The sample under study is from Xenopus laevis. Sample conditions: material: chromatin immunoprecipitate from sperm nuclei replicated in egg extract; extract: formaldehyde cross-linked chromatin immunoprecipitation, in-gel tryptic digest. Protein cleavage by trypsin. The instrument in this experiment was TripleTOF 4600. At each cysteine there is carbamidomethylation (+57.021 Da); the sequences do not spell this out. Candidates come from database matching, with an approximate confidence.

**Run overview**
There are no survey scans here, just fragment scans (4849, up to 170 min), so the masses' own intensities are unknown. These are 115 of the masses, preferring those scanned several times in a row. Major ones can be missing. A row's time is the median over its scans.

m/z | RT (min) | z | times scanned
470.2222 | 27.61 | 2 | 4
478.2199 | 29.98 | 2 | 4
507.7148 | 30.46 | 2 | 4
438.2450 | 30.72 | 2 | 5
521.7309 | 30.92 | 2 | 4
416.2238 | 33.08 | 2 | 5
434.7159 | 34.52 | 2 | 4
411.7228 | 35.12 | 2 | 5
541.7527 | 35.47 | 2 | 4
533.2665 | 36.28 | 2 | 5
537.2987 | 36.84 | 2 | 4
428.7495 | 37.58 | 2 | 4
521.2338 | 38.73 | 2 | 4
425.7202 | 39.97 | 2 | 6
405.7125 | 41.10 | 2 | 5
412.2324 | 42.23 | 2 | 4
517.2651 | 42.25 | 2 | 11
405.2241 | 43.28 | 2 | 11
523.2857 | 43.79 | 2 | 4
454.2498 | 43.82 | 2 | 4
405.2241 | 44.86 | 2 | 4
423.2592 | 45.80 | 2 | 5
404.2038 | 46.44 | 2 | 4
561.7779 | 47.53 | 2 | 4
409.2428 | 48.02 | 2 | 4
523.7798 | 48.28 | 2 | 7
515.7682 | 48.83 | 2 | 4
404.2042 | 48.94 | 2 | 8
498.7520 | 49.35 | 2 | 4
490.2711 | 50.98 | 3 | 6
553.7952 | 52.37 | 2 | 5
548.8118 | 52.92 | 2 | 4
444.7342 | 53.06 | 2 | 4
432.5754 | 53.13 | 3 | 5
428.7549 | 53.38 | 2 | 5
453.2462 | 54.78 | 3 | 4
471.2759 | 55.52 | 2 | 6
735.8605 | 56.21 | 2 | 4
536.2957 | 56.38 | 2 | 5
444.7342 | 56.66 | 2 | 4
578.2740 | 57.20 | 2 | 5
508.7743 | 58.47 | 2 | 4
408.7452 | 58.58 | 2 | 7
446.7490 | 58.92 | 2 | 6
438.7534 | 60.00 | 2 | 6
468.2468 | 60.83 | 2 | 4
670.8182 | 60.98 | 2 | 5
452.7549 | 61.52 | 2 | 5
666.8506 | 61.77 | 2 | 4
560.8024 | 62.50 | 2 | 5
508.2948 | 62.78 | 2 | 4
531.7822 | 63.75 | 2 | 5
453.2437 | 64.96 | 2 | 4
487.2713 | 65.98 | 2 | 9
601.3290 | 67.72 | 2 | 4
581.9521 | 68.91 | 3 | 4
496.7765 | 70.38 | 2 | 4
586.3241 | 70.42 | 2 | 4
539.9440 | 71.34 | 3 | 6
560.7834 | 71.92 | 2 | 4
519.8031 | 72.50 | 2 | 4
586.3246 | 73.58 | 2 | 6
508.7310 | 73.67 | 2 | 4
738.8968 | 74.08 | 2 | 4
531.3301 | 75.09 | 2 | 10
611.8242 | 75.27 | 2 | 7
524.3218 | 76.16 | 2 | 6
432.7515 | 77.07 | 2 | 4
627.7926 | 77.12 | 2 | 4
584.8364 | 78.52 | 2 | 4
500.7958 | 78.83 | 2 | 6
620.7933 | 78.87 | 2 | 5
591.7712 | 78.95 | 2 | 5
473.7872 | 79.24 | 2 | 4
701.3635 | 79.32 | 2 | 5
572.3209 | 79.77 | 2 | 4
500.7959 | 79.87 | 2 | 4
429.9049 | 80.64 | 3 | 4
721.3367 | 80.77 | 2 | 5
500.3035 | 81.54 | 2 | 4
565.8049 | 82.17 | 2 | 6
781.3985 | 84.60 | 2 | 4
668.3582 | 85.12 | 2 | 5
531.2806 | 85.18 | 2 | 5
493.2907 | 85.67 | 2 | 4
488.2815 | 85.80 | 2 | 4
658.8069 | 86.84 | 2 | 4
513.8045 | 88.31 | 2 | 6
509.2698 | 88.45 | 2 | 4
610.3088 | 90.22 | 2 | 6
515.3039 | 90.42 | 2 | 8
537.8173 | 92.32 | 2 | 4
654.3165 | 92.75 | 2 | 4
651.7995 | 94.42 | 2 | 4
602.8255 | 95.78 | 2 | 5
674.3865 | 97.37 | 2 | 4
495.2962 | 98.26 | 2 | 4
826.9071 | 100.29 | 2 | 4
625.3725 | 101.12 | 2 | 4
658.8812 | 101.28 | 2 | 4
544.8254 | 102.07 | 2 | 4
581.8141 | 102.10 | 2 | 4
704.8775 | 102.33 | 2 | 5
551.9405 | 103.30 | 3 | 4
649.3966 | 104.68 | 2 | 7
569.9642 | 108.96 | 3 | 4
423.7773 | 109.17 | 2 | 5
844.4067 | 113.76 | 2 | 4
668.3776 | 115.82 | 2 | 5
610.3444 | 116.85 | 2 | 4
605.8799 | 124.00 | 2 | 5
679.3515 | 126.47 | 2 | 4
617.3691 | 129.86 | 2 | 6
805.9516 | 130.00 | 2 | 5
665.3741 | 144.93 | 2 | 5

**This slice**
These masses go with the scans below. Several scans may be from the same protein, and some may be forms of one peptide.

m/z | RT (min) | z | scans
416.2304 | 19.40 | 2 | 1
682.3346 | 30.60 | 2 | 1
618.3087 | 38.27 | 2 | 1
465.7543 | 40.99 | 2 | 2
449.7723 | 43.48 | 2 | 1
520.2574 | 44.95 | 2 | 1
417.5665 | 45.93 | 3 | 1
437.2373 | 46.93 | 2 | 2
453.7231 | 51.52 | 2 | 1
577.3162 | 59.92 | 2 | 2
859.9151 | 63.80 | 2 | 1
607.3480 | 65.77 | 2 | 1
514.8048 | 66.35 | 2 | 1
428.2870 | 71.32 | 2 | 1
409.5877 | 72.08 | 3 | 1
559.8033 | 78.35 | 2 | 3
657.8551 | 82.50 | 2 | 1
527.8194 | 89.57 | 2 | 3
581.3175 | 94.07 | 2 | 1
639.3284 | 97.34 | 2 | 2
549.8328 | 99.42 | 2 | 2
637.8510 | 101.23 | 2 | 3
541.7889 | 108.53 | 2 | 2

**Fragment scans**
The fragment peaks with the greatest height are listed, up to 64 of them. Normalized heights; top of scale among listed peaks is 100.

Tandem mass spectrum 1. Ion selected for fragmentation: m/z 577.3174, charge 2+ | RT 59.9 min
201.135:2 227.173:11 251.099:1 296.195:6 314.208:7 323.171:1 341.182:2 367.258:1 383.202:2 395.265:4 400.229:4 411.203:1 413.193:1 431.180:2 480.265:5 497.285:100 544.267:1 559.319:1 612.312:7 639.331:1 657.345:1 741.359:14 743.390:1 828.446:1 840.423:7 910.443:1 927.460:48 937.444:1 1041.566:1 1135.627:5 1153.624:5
Proposed peptides:
#1 ILSVEDPPQR: high, 99%
Protein: Electron transfer flavoprotein subunit beta (XELAEV_18036318mg, A0A974HDC5)
Matched peaks: 497.285 y4 | 927.460 y8 | 741.359 y6 | 227.173 b2 | 840.423 y7 | 314.208 b3 | 612.312 y5 | 296.195 b3-H2O | 480.265 y4-NH3 | 1153.624 precursor | 400.229 y3 | 395.265 b4-H2O | 431.180 internal-SVED | 383.202 y3-NH3 | 323.171 internal-PPQ | 910.443 y8-NH3 | 639.331 b6-H2O | 657.345 b6

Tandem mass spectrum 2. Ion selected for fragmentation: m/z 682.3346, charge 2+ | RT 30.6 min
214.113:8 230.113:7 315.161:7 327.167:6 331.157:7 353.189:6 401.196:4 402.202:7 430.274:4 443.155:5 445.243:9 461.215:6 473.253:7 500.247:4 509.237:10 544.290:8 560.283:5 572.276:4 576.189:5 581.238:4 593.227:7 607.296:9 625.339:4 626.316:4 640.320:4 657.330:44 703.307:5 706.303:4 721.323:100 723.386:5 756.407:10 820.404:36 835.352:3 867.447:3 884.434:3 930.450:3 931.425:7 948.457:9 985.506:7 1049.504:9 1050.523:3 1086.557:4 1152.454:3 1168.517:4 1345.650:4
Proposed peptides:
#1 AAATTQVPDTM[Oxidation]NK: fairly high, 90%
Protein: a variant or close relative of Zona pellucida sperm-binding protein 3 (zp3.S, Q91728)
Matched peaks: 721.323 y6 | 820.404 y7 | 509.237 y4 | 445.243 y4-CH4SO | 948.457 y8 | 1049.504 y9 | 402.202 internal-ATTQ | 985.506 y9-CH4SO | 315.161 b4 | 931.425 y8-NH3 | 703.307 y6-H2O | 626.316 b7-NH3 | 625.339 b7-H2O | 1086.557 y10-CH4SO | 930.450 y8-H2O

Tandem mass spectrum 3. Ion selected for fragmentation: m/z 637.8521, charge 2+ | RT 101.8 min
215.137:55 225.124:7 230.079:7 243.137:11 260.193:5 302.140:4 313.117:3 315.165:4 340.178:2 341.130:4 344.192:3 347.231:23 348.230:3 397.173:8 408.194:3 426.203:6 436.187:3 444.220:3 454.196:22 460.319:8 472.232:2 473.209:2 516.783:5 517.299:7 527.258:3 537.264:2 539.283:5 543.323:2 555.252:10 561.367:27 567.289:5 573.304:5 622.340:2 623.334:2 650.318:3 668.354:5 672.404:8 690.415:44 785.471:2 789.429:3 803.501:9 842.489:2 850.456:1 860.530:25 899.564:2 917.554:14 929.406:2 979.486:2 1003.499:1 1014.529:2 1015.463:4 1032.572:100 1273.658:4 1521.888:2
Proposed peptides:
#1 EIDGGLETISLK: high, 99%
Protein: Electron transfer flavoprotein subunit beta (XELAEV_18036318mg, A0A974HDC5)
Matched peaks: 1032.572 y10 | 215.137 a2 | 690.415 y6 | 561.367 y5 | 860.530 y8 | 347.231 y3 | 454.196 b5-H2O | 917.554 y9 | 243.137 b2 | 803.501 y7 | 397.173 b4-H2O | 672.404 y6-H2O | 460.319 y4 | 225.124 b2-H2O | 230.079 internal-DGG | 567.289 b6-H2O | 516.783 y10 2+ | 260.193 y2 | 842.489 y8-H2O | 1014.529 y10-H2O | 785.471 y7-H2O

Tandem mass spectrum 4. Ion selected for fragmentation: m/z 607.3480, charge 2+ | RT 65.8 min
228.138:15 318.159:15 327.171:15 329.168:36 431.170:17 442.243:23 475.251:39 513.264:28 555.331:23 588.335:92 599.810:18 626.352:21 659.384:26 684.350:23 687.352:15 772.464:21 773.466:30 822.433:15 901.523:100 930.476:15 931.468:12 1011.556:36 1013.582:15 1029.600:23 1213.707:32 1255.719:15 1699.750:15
Proposed peptides:
#1 IAQELALEQAK: fairly high, 85%
#2 another sequence or form: very low, 15%
Protein: a variant or close relative of MICOS complex subunit MIC19 (XELAEV_18020891mg, A0A974D862)
Matched peaks: 588.335 y5 | 475.251 y4 | 1011.556 y9-H2O | 659.384 y6 | 442.243 y8-H2O 2+ | 626.352 b6 | 772.464 y7

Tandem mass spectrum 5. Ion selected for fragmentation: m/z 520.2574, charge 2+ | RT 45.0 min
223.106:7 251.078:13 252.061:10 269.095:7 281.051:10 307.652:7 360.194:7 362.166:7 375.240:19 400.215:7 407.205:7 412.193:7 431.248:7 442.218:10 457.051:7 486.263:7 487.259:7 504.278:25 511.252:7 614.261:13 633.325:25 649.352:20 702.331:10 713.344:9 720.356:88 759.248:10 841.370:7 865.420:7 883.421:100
Proposed peptides:
#1 GVYSEESLR: high, 99%
Protein: MICOS complex subunit MIC60 (immt.L, A0A974DWF5)
Matched peaks: 883.421 y7 | 720.356 y6 | 504.278 y4 | 633.325 y5 | 375.240 y3 | 442.218 y7 2+ | 702.331 y6-H2O | 486.263 y4-H2O | 487.259 y4-NH3 | 511.252 precursor-H2O 2+ | 865.420 y7-H2O

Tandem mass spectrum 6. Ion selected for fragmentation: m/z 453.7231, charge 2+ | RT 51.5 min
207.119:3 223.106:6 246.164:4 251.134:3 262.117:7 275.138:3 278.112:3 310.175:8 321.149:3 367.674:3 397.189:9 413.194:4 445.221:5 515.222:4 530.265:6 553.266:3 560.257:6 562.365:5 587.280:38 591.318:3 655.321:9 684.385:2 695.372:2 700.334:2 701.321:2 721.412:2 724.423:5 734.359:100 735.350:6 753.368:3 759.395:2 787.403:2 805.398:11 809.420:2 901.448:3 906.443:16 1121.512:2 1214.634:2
Proposed peptides:
#1 TAFGGYYK: high, 99%
Protein: Mitochondrial import inner membrane translocase subunit TIM14 (dnajc19.L, A3KNF5)
Matched peaks: 734.359 y6 | 587.280 y5 | 906.443 precursor | 805.398 y7 | 310.175 y2 | 262.117 internal-FGG | 530.265 y4 | 367.674 y6 2+ | 278.112 internal-GGY

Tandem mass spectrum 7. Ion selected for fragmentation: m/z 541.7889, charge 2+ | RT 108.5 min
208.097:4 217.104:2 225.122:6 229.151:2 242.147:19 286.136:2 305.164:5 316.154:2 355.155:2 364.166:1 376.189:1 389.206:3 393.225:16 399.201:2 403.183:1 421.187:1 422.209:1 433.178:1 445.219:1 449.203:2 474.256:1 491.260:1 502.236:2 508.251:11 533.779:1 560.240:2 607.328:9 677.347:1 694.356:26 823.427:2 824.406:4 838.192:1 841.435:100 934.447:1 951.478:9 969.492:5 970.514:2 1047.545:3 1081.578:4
Proposed peptides:
#1 LQFSVDAFR: high, 99%
Protein: Zona pellucida sperm-binding protein 3 (zp3.S, Q91728)
Matched peaks: 841.435 y7 | 694.356 y6 | 242.147 b2 | 393.225 y3 | 508.251 y4 | 951.478 y8-H2O | 607.328 y5 | 225.122 b2-NH3 | 305.164 y2-NH3 | 969.492 y8 | 824.406 y7-NH3 | 823.427 y7-H2O | 449.203 internal-FSVD

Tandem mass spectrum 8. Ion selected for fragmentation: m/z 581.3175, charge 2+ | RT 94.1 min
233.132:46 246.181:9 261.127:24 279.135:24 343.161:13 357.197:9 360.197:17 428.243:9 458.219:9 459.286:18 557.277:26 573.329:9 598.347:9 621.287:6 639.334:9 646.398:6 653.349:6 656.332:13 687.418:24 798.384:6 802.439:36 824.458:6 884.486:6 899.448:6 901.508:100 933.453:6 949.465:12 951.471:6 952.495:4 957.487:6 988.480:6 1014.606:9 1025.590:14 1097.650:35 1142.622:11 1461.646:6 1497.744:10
Proposed peptides:
#1 M[Oxidation]IVDLDNVVK: fairly high, 90%
Protein: MICOS complex subunit MIC60 (immt.L, A0A974DWF5)
Matched peaks: 901.508 y8 | 233.132 a2 | 802.439 y7 | 261.127 b2 | 459.286 y4 | 360.197 b3 | 343.161 internal-LDN | 246.181 y2 | 639.334 b6-CH4SO | 884.486 y8-NH3

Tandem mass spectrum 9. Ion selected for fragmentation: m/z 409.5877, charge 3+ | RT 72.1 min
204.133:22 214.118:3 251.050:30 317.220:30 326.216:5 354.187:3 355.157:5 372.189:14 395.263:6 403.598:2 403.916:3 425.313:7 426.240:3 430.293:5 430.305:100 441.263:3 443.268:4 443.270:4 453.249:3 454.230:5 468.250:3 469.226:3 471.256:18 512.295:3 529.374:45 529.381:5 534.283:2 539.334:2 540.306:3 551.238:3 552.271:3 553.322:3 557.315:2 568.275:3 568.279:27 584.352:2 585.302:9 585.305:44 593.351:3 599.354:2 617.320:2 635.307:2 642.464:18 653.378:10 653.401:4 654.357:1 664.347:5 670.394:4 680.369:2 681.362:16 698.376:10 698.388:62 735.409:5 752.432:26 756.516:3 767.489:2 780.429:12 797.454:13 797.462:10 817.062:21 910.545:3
Proposed peptides:
#1 KENVNLVLLGK: high, 99%
Protein: a variant or close relative of Electron transfer flavoprotein subunit beta (XELAEV_18036318mg, A0A974HDC5)
Matched peaks: 430.305 y4 | 698.388 b6 | 529.374 y5 | 317.220 y3 | 204.133 y2 | 471.256 b4 | 642.464 y6 | 681.362 b6-NH3 | 372.189 b3 | 797.454 b7 | 780.429 b7-NH3 | 585.302 b5 | 355.157 b3-NH3 | 454.230 b4-NH3 | 670.394 a6 | 214.118 internal-NV | 568.275 b5-NH3 | 403.916 precursor-NH3 3+ | 910.545 b8 | 453.249 b4-H2O | 680.369 b6-H2O

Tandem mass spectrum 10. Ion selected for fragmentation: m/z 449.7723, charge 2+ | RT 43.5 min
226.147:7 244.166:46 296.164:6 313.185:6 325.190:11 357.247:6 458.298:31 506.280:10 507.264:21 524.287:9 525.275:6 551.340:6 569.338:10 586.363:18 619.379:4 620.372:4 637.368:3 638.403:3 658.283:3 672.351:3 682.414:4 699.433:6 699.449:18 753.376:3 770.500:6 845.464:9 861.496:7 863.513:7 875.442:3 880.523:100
Proposed peptides:
#1 QALQTLPK: high, 99%
Protein: Mitochondrial import inner membrane translocase subunit TIM14 (dnajc19.L, A3KNF5)
Matched peaks: 244.166 y2 | 458.298 y4 | 586.363 y5 | 569.338 y5-NH3 | 524.287 b5-H2O | 699.433 y6 | 296.164 b3-NH3 | 313.185 b3 | 357.247 y3 | 525.275 b5-NH3 | 682.414 y6-NH3 | 637.368 b6-H2O

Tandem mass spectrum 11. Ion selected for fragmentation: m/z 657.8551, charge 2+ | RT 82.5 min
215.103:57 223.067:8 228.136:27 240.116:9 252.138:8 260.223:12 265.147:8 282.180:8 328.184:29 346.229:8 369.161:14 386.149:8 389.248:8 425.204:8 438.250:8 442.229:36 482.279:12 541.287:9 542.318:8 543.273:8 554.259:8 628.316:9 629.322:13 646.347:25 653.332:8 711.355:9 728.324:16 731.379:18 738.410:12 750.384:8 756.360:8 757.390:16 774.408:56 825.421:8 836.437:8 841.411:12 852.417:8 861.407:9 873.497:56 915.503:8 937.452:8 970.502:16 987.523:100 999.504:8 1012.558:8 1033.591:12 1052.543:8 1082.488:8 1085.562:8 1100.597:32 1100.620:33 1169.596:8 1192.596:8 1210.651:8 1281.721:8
Proposed peptides:
#1 DVLNVQEQELK: high, 98%
Protein: MICOS complex subunit MIC60 (immt.L, A0A974DWF5)
Matched peaks: 987.523 y8 | 215.103 b2 | 774.408 y6 | 442.229 b4 | 1100.597 y9 | 328.184 b3 | 228.136 internal-LN | 646.347 y5 | 970.502 y8-NH3 | 629.322 y5-NH3 | 425.204 b4-NH3

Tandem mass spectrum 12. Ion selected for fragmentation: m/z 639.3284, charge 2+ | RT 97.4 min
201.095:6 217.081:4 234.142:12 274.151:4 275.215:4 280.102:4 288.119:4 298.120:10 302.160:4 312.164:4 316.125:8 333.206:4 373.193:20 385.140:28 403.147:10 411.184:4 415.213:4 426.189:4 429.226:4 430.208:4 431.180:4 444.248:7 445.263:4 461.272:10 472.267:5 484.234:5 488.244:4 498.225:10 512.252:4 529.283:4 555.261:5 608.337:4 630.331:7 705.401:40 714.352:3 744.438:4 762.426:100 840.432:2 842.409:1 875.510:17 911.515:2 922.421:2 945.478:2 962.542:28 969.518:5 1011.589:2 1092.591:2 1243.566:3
Proposed peptides:
#1 DAESLGPFQVSK: high, 99%
Protein: Electron transfer flavoprotein subunit beta (XELAEV_18036318mg, A0A974HDC5)
Matched peaks: 762.426 y7 | 705.401 y6 | 385.140 b4-H2O | 962.542 y9 | 373.193 y7-NH3 2+ | 875.510 y8 | 234.142 y2 | 403.147 b4 | 498.225 b5-H2O | 461.272 y4 | 444.248 y4-NH3 | 630.331 precursor-H2O 2+ | 608.337 y5 | 288.119 a3

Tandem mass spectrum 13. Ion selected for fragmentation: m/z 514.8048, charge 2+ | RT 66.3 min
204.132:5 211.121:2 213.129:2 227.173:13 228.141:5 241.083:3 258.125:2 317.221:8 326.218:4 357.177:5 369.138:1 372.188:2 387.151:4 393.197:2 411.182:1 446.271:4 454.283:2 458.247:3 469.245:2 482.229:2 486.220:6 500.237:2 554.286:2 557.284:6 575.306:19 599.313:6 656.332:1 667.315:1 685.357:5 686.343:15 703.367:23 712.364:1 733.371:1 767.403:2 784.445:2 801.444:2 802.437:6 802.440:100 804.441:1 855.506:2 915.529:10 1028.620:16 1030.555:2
Proposed peptides:
#1 LIVQEEIGK: high, 99%
Protein: MICOS complex subunit MIC19 (XELAEV_18020891mg, A0A974D862)
Matched peaks: 703.367 y6 | 575.306 y5 | 686.343 y6-NH3 | 227.173 b2 | 915.529 y8 | 317.221 y3 | 486.220 internal-VQEE | 802.437 y7 | 204.132 y2 | 685.357 y6-H2O | 357.177 internal-VQE | 387.151 internal-QEE | 446.271 y4 | 500.237 internal-QEEI

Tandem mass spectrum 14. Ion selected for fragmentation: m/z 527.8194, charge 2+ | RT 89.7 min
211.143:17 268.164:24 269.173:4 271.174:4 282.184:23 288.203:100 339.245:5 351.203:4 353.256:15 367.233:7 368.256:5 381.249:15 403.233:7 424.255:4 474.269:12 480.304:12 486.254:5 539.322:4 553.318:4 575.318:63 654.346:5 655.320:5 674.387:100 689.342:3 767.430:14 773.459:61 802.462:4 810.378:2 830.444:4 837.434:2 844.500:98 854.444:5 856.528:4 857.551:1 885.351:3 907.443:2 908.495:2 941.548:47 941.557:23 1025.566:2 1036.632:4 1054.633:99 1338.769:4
Proposed peptides:
#1 LPAVVTADLR: high, 99%
Protein: Electron transfer flavoprotein subunit beta (XELAEV_18036318mg, A0A974HDC5)
Matched peaks: 674.387 y6 | 288.203 y2 | 1054.633 precursor | 844.500 y8 | 575.318 y5 | 773.459 y7 | 941.548 y9 | 282.184 b3 | 211.143 b2 | 353.256 a4 | 381.249 b4 | 767.430 b8 | 474.269 y4 | 403.233 y3 | 271.174 y2-NH3 | 539.322 internal-PAVVTA

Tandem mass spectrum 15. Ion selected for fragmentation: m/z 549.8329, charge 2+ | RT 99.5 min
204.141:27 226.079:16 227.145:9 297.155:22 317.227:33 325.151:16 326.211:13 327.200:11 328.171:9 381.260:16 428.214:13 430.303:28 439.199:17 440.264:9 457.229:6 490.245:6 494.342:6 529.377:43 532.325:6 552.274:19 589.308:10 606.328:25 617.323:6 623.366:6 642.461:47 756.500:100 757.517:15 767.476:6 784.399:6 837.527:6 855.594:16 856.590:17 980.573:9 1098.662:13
Against scan 9, this peptide measures about 128.09 Da lighter. Recurring here: that scan's y4, y5 and y6.
Proposed peptides:
#1 ENVNLVLLGK: fairly high, 90%
Protein: a variant or close relative of Electron transfer flavoprotein subunit beta (XELAEV_18036318mg, A0A974HDC5)
Matched peaks: 756.500 y7 | 642.461 y6 | 529.377 y5 | 430.303 y4 | 552.274 b5-H2O | 439.199 b4-H2O | 226.079 b2-H2O | 325.151 b3-H2O | 327.200 internal-VNL

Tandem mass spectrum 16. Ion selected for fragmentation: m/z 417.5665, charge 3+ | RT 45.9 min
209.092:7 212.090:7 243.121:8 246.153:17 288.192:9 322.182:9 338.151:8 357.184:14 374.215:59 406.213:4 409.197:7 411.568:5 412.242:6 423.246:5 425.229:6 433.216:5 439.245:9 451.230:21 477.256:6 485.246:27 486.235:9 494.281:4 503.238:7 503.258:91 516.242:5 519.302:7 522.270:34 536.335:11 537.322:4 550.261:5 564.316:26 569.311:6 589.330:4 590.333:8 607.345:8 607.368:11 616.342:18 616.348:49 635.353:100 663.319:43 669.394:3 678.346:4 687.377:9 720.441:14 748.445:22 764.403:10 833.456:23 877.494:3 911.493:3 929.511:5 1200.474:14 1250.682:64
Proposed peptides:
#1 IAHELALEQAR: high, 99%
Protein: MICOS complex subunit MIC19 (XELAEV_18020891mg, A0A974D862)
Matched peaks: 635.353 b6 | 503.258 y4 | 1250.682 precursor | 374.215 y3 | 485.246 y4-H2O | 564.316 b5 | 748.445 b7 | 451.230 b4 | 616.342 y5 | 246.153 y2 | 357.184 y3-NH3 | 720.441 a7 | 687.377 y6 | 439.245 b8 2+ | 486.235 y4-NH3 | 322.182 b3 | 569.311 y10 2+ | 433.216 b4-H2O | 411.568 precursor-H2O 3+ | 929.511 y8 | 877.494 b8 | 911.493 y8-H2O

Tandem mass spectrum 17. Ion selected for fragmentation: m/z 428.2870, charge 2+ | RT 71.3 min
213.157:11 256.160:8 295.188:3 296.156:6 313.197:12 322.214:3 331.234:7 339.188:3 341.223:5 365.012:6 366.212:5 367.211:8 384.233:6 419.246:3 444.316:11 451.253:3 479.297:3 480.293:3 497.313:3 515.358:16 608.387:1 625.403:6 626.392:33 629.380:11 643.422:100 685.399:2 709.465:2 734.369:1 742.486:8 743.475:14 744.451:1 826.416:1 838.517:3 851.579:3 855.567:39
Proposed peptides:
#1 LVQALALK: high, 99%
Protein: Leucine-rich PPR motif-containing protein, mitochondrial (lrpprc.L, A0A974CVR5)
Matched peaks: 643.422 y6 | 855.567 precursor | 626.392 y6-NH3 | 515.358 y5 | 213.157 b2 | 444.316 y4 | 742.486 y7 | 331.234 y3 | 341.223 b3 | 322.214 y6 2+ | 709.465 b7

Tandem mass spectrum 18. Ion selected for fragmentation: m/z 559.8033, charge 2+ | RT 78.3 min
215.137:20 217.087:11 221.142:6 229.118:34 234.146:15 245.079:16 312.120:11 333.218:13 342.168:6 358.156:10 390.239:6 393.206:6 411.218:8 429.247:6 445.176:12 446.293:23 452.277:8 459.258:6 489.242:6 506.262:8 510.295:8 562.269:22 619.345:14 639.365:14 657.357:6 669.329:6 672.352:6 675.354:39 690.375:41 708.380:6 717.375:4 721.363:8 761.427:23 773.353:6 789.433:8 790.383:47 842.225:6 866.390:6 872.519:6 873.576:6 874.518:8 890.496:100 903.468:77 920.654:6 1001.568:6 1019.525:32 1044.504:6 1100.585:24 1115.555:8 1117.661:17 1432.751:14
Proposed peptides:
#1 VETVEDLVSK: high, 99%
Protein: Electron transfer flavoprotein subunit beta (XELAEV_18036318mg, A0A974HDC5)
Matched peaks: 890.496 y8 | 690.375 y6 | 229.118 b2 | 1019.525 y9 | 446.293 y4 | 234.146 y2 | 333.218 y3 | 411.218 b4-H2O | 789.433 y7 | 672.352 y6-H2O

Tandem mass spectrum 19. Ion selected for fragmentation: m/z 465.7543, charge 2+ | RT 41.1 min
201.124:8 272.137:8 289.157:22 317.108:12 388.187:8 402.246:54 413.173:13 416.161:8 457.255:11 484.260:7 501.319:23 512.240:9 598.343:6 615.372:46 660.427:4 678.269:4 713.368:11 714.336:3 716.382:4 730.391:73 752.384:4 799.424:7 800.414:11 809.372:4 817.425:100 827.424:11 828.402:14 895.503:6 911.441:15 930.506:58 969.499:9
Proposed peptides:
#1 LSDNVINR: high, 99%
Protein: MICOS complex subunit MIC19 (XELAEV_18020891mg, A0A974D862)
Matched peaks: 817.425 y7 | 730.391 y6 | 930.506 precursor | 402.246 y3 | 615.372 y5 | 501.319 y4 | 289.157 y2 | 413.173 b4-NH3 | 713.368 y6-NH3 | 512.240 b5-NH3 | 201.124 b2 | 272.137 y2-NH3 | 799.424 y7-H2O | 598.343 y5-NH3

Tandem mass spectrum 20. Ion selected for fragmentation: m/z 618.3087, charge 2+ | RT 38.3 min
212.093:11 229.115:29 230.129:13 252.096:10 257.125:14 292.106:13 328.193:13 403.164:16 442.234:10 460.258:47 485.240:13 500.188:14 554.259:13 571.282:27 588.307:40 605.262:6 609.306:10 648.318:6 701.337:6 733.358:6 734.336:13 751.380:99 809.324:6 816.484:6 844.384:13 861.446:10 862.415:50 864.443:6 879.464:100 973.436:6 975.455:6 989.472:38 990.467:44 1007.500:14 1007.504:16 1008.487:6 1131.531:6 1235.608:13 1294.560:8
Proposed peptides:
#1 DLQQYQNQAK: fairly high, 90%
Protein: Uncharacterized protein (XELAEV_18023586mg, A0A974D6B6)
Matched peaks: 751.380 y6 | 862.415 y7-NH3 | 460.258 y4 | 990.467 y8-NH3 | 588.307 y5 | 571.282 y5-NH3 | 1007.500 y8 | 257.125 internal-QQ | 485.240 b4 | 1235.608 precursor | 609.306 precursor-H2O 2+

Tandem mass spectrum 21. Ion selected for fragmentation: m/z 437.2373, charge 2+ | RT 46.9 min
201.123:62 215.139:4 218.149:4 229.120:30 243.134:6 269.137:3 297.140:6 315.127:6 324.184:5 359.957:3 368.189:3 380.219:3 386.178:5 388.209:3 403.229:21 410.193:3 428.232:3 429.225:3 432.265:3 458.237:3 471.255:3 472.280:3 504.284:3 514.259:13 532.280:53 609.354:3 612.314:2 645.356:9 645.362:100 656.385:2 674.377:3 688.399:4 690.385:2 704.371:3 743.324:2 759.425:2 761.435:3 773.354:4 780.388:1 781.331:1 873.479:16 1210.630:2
Proposed peptides:
#1 DLLEGQAK: medium, 70%
#2 another sequence or form: very low, 30%
Protein: Mitochondrial import inner membrane translocase subunit TIM14 (dnajc19.L, A3KNF5), if the peptide is right
Matched peaks: 201.123 a2 | 532.280 y5 | 229.120 b2 | 403.229 y4 | 514.259 y5-H2O | 645.356 y6 | 243.134 internal-LE | 215.139 internal-LE-CO | 218.149 y2 | 428.232 precursor-H2O 2+

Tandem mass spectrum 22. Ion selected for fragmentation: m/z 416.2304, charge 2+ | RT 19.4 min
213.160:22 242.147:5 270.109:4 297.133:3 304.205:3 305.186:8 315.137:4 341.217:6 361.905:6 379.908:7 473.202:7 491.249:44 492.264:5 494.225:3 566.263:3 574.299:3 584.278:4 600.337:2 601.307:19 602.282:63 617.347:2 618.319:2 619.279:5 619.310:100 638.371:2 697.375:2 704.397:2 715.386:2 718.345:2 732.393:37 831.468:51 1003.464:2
Proposed peptides:
#1 VLQGETGK: medium, 75%
#2 another sequence or form: very low, 25%
Protein: Small ribosomal subunit protein uS17 (rps11.L, Q7SZ77), if the peptide is right
Matched peaks: 619.310 y6 | 602.282 y6-NH3 | 831.468 precursor | 491.249 y5 | 732.393 y7 | 213.160 b2 | 601.307 y6-H2O | 305.186 y3 | 341.217 b3

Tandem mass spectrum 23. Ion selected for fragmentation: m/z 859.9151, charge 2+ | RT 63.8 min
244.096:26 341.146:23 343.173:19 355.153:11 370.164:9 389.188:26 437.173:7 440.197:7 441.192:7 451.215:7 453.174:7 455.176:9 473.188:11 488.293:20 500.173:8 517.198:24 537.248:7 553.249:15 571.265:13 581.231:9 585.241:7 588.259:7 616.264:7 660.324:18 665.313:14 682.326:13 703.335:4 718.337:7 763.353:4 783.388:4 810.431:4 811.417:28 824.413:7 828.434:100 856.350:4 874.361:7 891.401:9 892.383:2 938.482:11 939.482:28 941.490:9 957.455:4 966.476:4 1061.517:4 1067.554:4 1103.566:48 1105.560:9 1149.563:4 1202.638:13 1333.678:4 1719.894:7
Proposed peptides:
#1 SGENEVFQPAGDVNQK: fairly high, 90%
Protein: Single-stranded DNA-binding protein 1-B, mitochondrial (ssbp1-b, P09381)
Matched peaks: 828.434 y8 | 1103.566 y10 | 811.417 y8-NH3 | 244.096 internal-AGD | 517.198 b5 | 488.293 y4 | 1202.638 y11 | 938.482 y9-H2O | 891.401 b8 | 500.173 b5-NH3 | 616.264 b6 | 874.361 b8-NH3 | 810.431 y8-H2O

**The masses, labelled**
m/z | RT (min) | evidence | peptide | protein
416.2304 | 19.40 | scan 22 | VLQGETGK (uncertain) | rps11.L, if the peptide is right
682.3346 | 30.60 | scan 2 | AAATTQVPDTM[Oxidation]NK | a variant or close relative of zp3.S
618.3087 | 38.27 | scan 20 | DLQQYQNQAK | Uncharacterized protein (A0A974D6B6)
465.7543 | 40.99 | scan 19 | LSDNVINR | MICOS complex subunit MIC19 (A0A974D862)
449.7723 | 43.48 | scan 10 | QALQTLPK | dnajc19.L
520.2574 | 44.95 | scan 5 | GVYSEESLR | immt.L
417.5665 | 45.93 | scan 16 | IAHELALEQAR | MICOS complex subunit MIC19 (A0A974D862)
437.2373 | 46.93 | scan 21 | DLLEGQAK (uncertain) | dnajc19.L, if the peptide is right
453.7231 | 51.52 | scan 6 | TAFGGYYK | dnajc19.L
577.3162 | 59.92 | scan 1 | ILSVEDPPQR | Electron transfer flavoprotein subunit beta (A0A974HDC5)
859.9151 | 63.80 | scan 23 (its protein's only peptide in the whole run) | SGENEVFQPAGDVNQK | ssbp1-b (rests on one peptide)
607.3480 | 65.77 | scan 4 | IAQELALEQAK | a variant or close relative of MICOS complex subunit MIC19 (A0A974D862)
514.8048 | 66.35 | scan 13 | LIVQEEIGK | MICOS complex subunit MIC19 (A0A974D862)
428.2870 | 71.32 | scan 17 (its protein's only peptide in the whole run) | LVQALALK | lrpprc.L (rests on one peptide)
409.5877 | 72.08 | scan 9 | KENVNLVLLGK | a variant or close relative of Electron transfer flavoprotein subunit beta (A0A974HDC5)
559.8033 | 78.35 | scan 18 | VETVEDLVSK | Electron transfer flavoprotein subunit beta (A0A974HDC5)
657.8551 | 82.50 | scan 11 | DVLNVQEQELK | immt.L
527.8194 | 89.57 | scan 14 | LPAVVTADLR | Electron transfer flavoprotein subunit beta (A0A974HDC5)
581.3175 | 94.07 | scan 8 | M[Oxidation]IVDLDNVVK | immt.L
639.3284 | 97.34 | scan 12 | DAESLGPFQVSK | Electron transfer flavoprotein subunit beta (A0A974HDC5)
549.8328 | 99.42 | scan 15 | ENVNLVLLGK | a variant or close relative of Electron transfer flavoprotein subunit beta (A0A974HDC5)
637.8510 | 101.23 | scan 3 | EIDGGLETISLK | Electron transfer flavoprotein subunit beta (A0A974HDC5)
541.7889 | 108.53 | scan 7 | LQFSVDAFR | zp3.S

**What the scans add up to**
- Scans 1, 3, 9, 12, 14, 15 and 18: 7 peptides of Electron transfer flavoprotein subunit beta (XELAEV_18036318mg, A0A974HDC5) or of its close relatives.
- Scans 2 and 7: 2 peptides of Zona pellucida sperm-binding protein 3 (zp3.S, Q91728) or of its close relatives.
- Scans 4, 13, 16 and 19: 4 peptides of MICOS complex subunit MIC19 (XELAEV_18020891mg, A0A974D862) or of its close relatives.
- Scans 5, 8 and 11: 3 peptides of MICOS complex subunit MIC60 (immt.L, A0A974DWF5). These scans cover residues 344-353, 506-516 and 634-642 of its 766 residues.
- Scans 6 and 10: 2 peptides of Mitochondrial import inner membrane translocase subunit TIM14 (dnajc19.L, A3KNF5). These scans cover residues 35-50 of its 115 residues. Scan 21 may belong here too.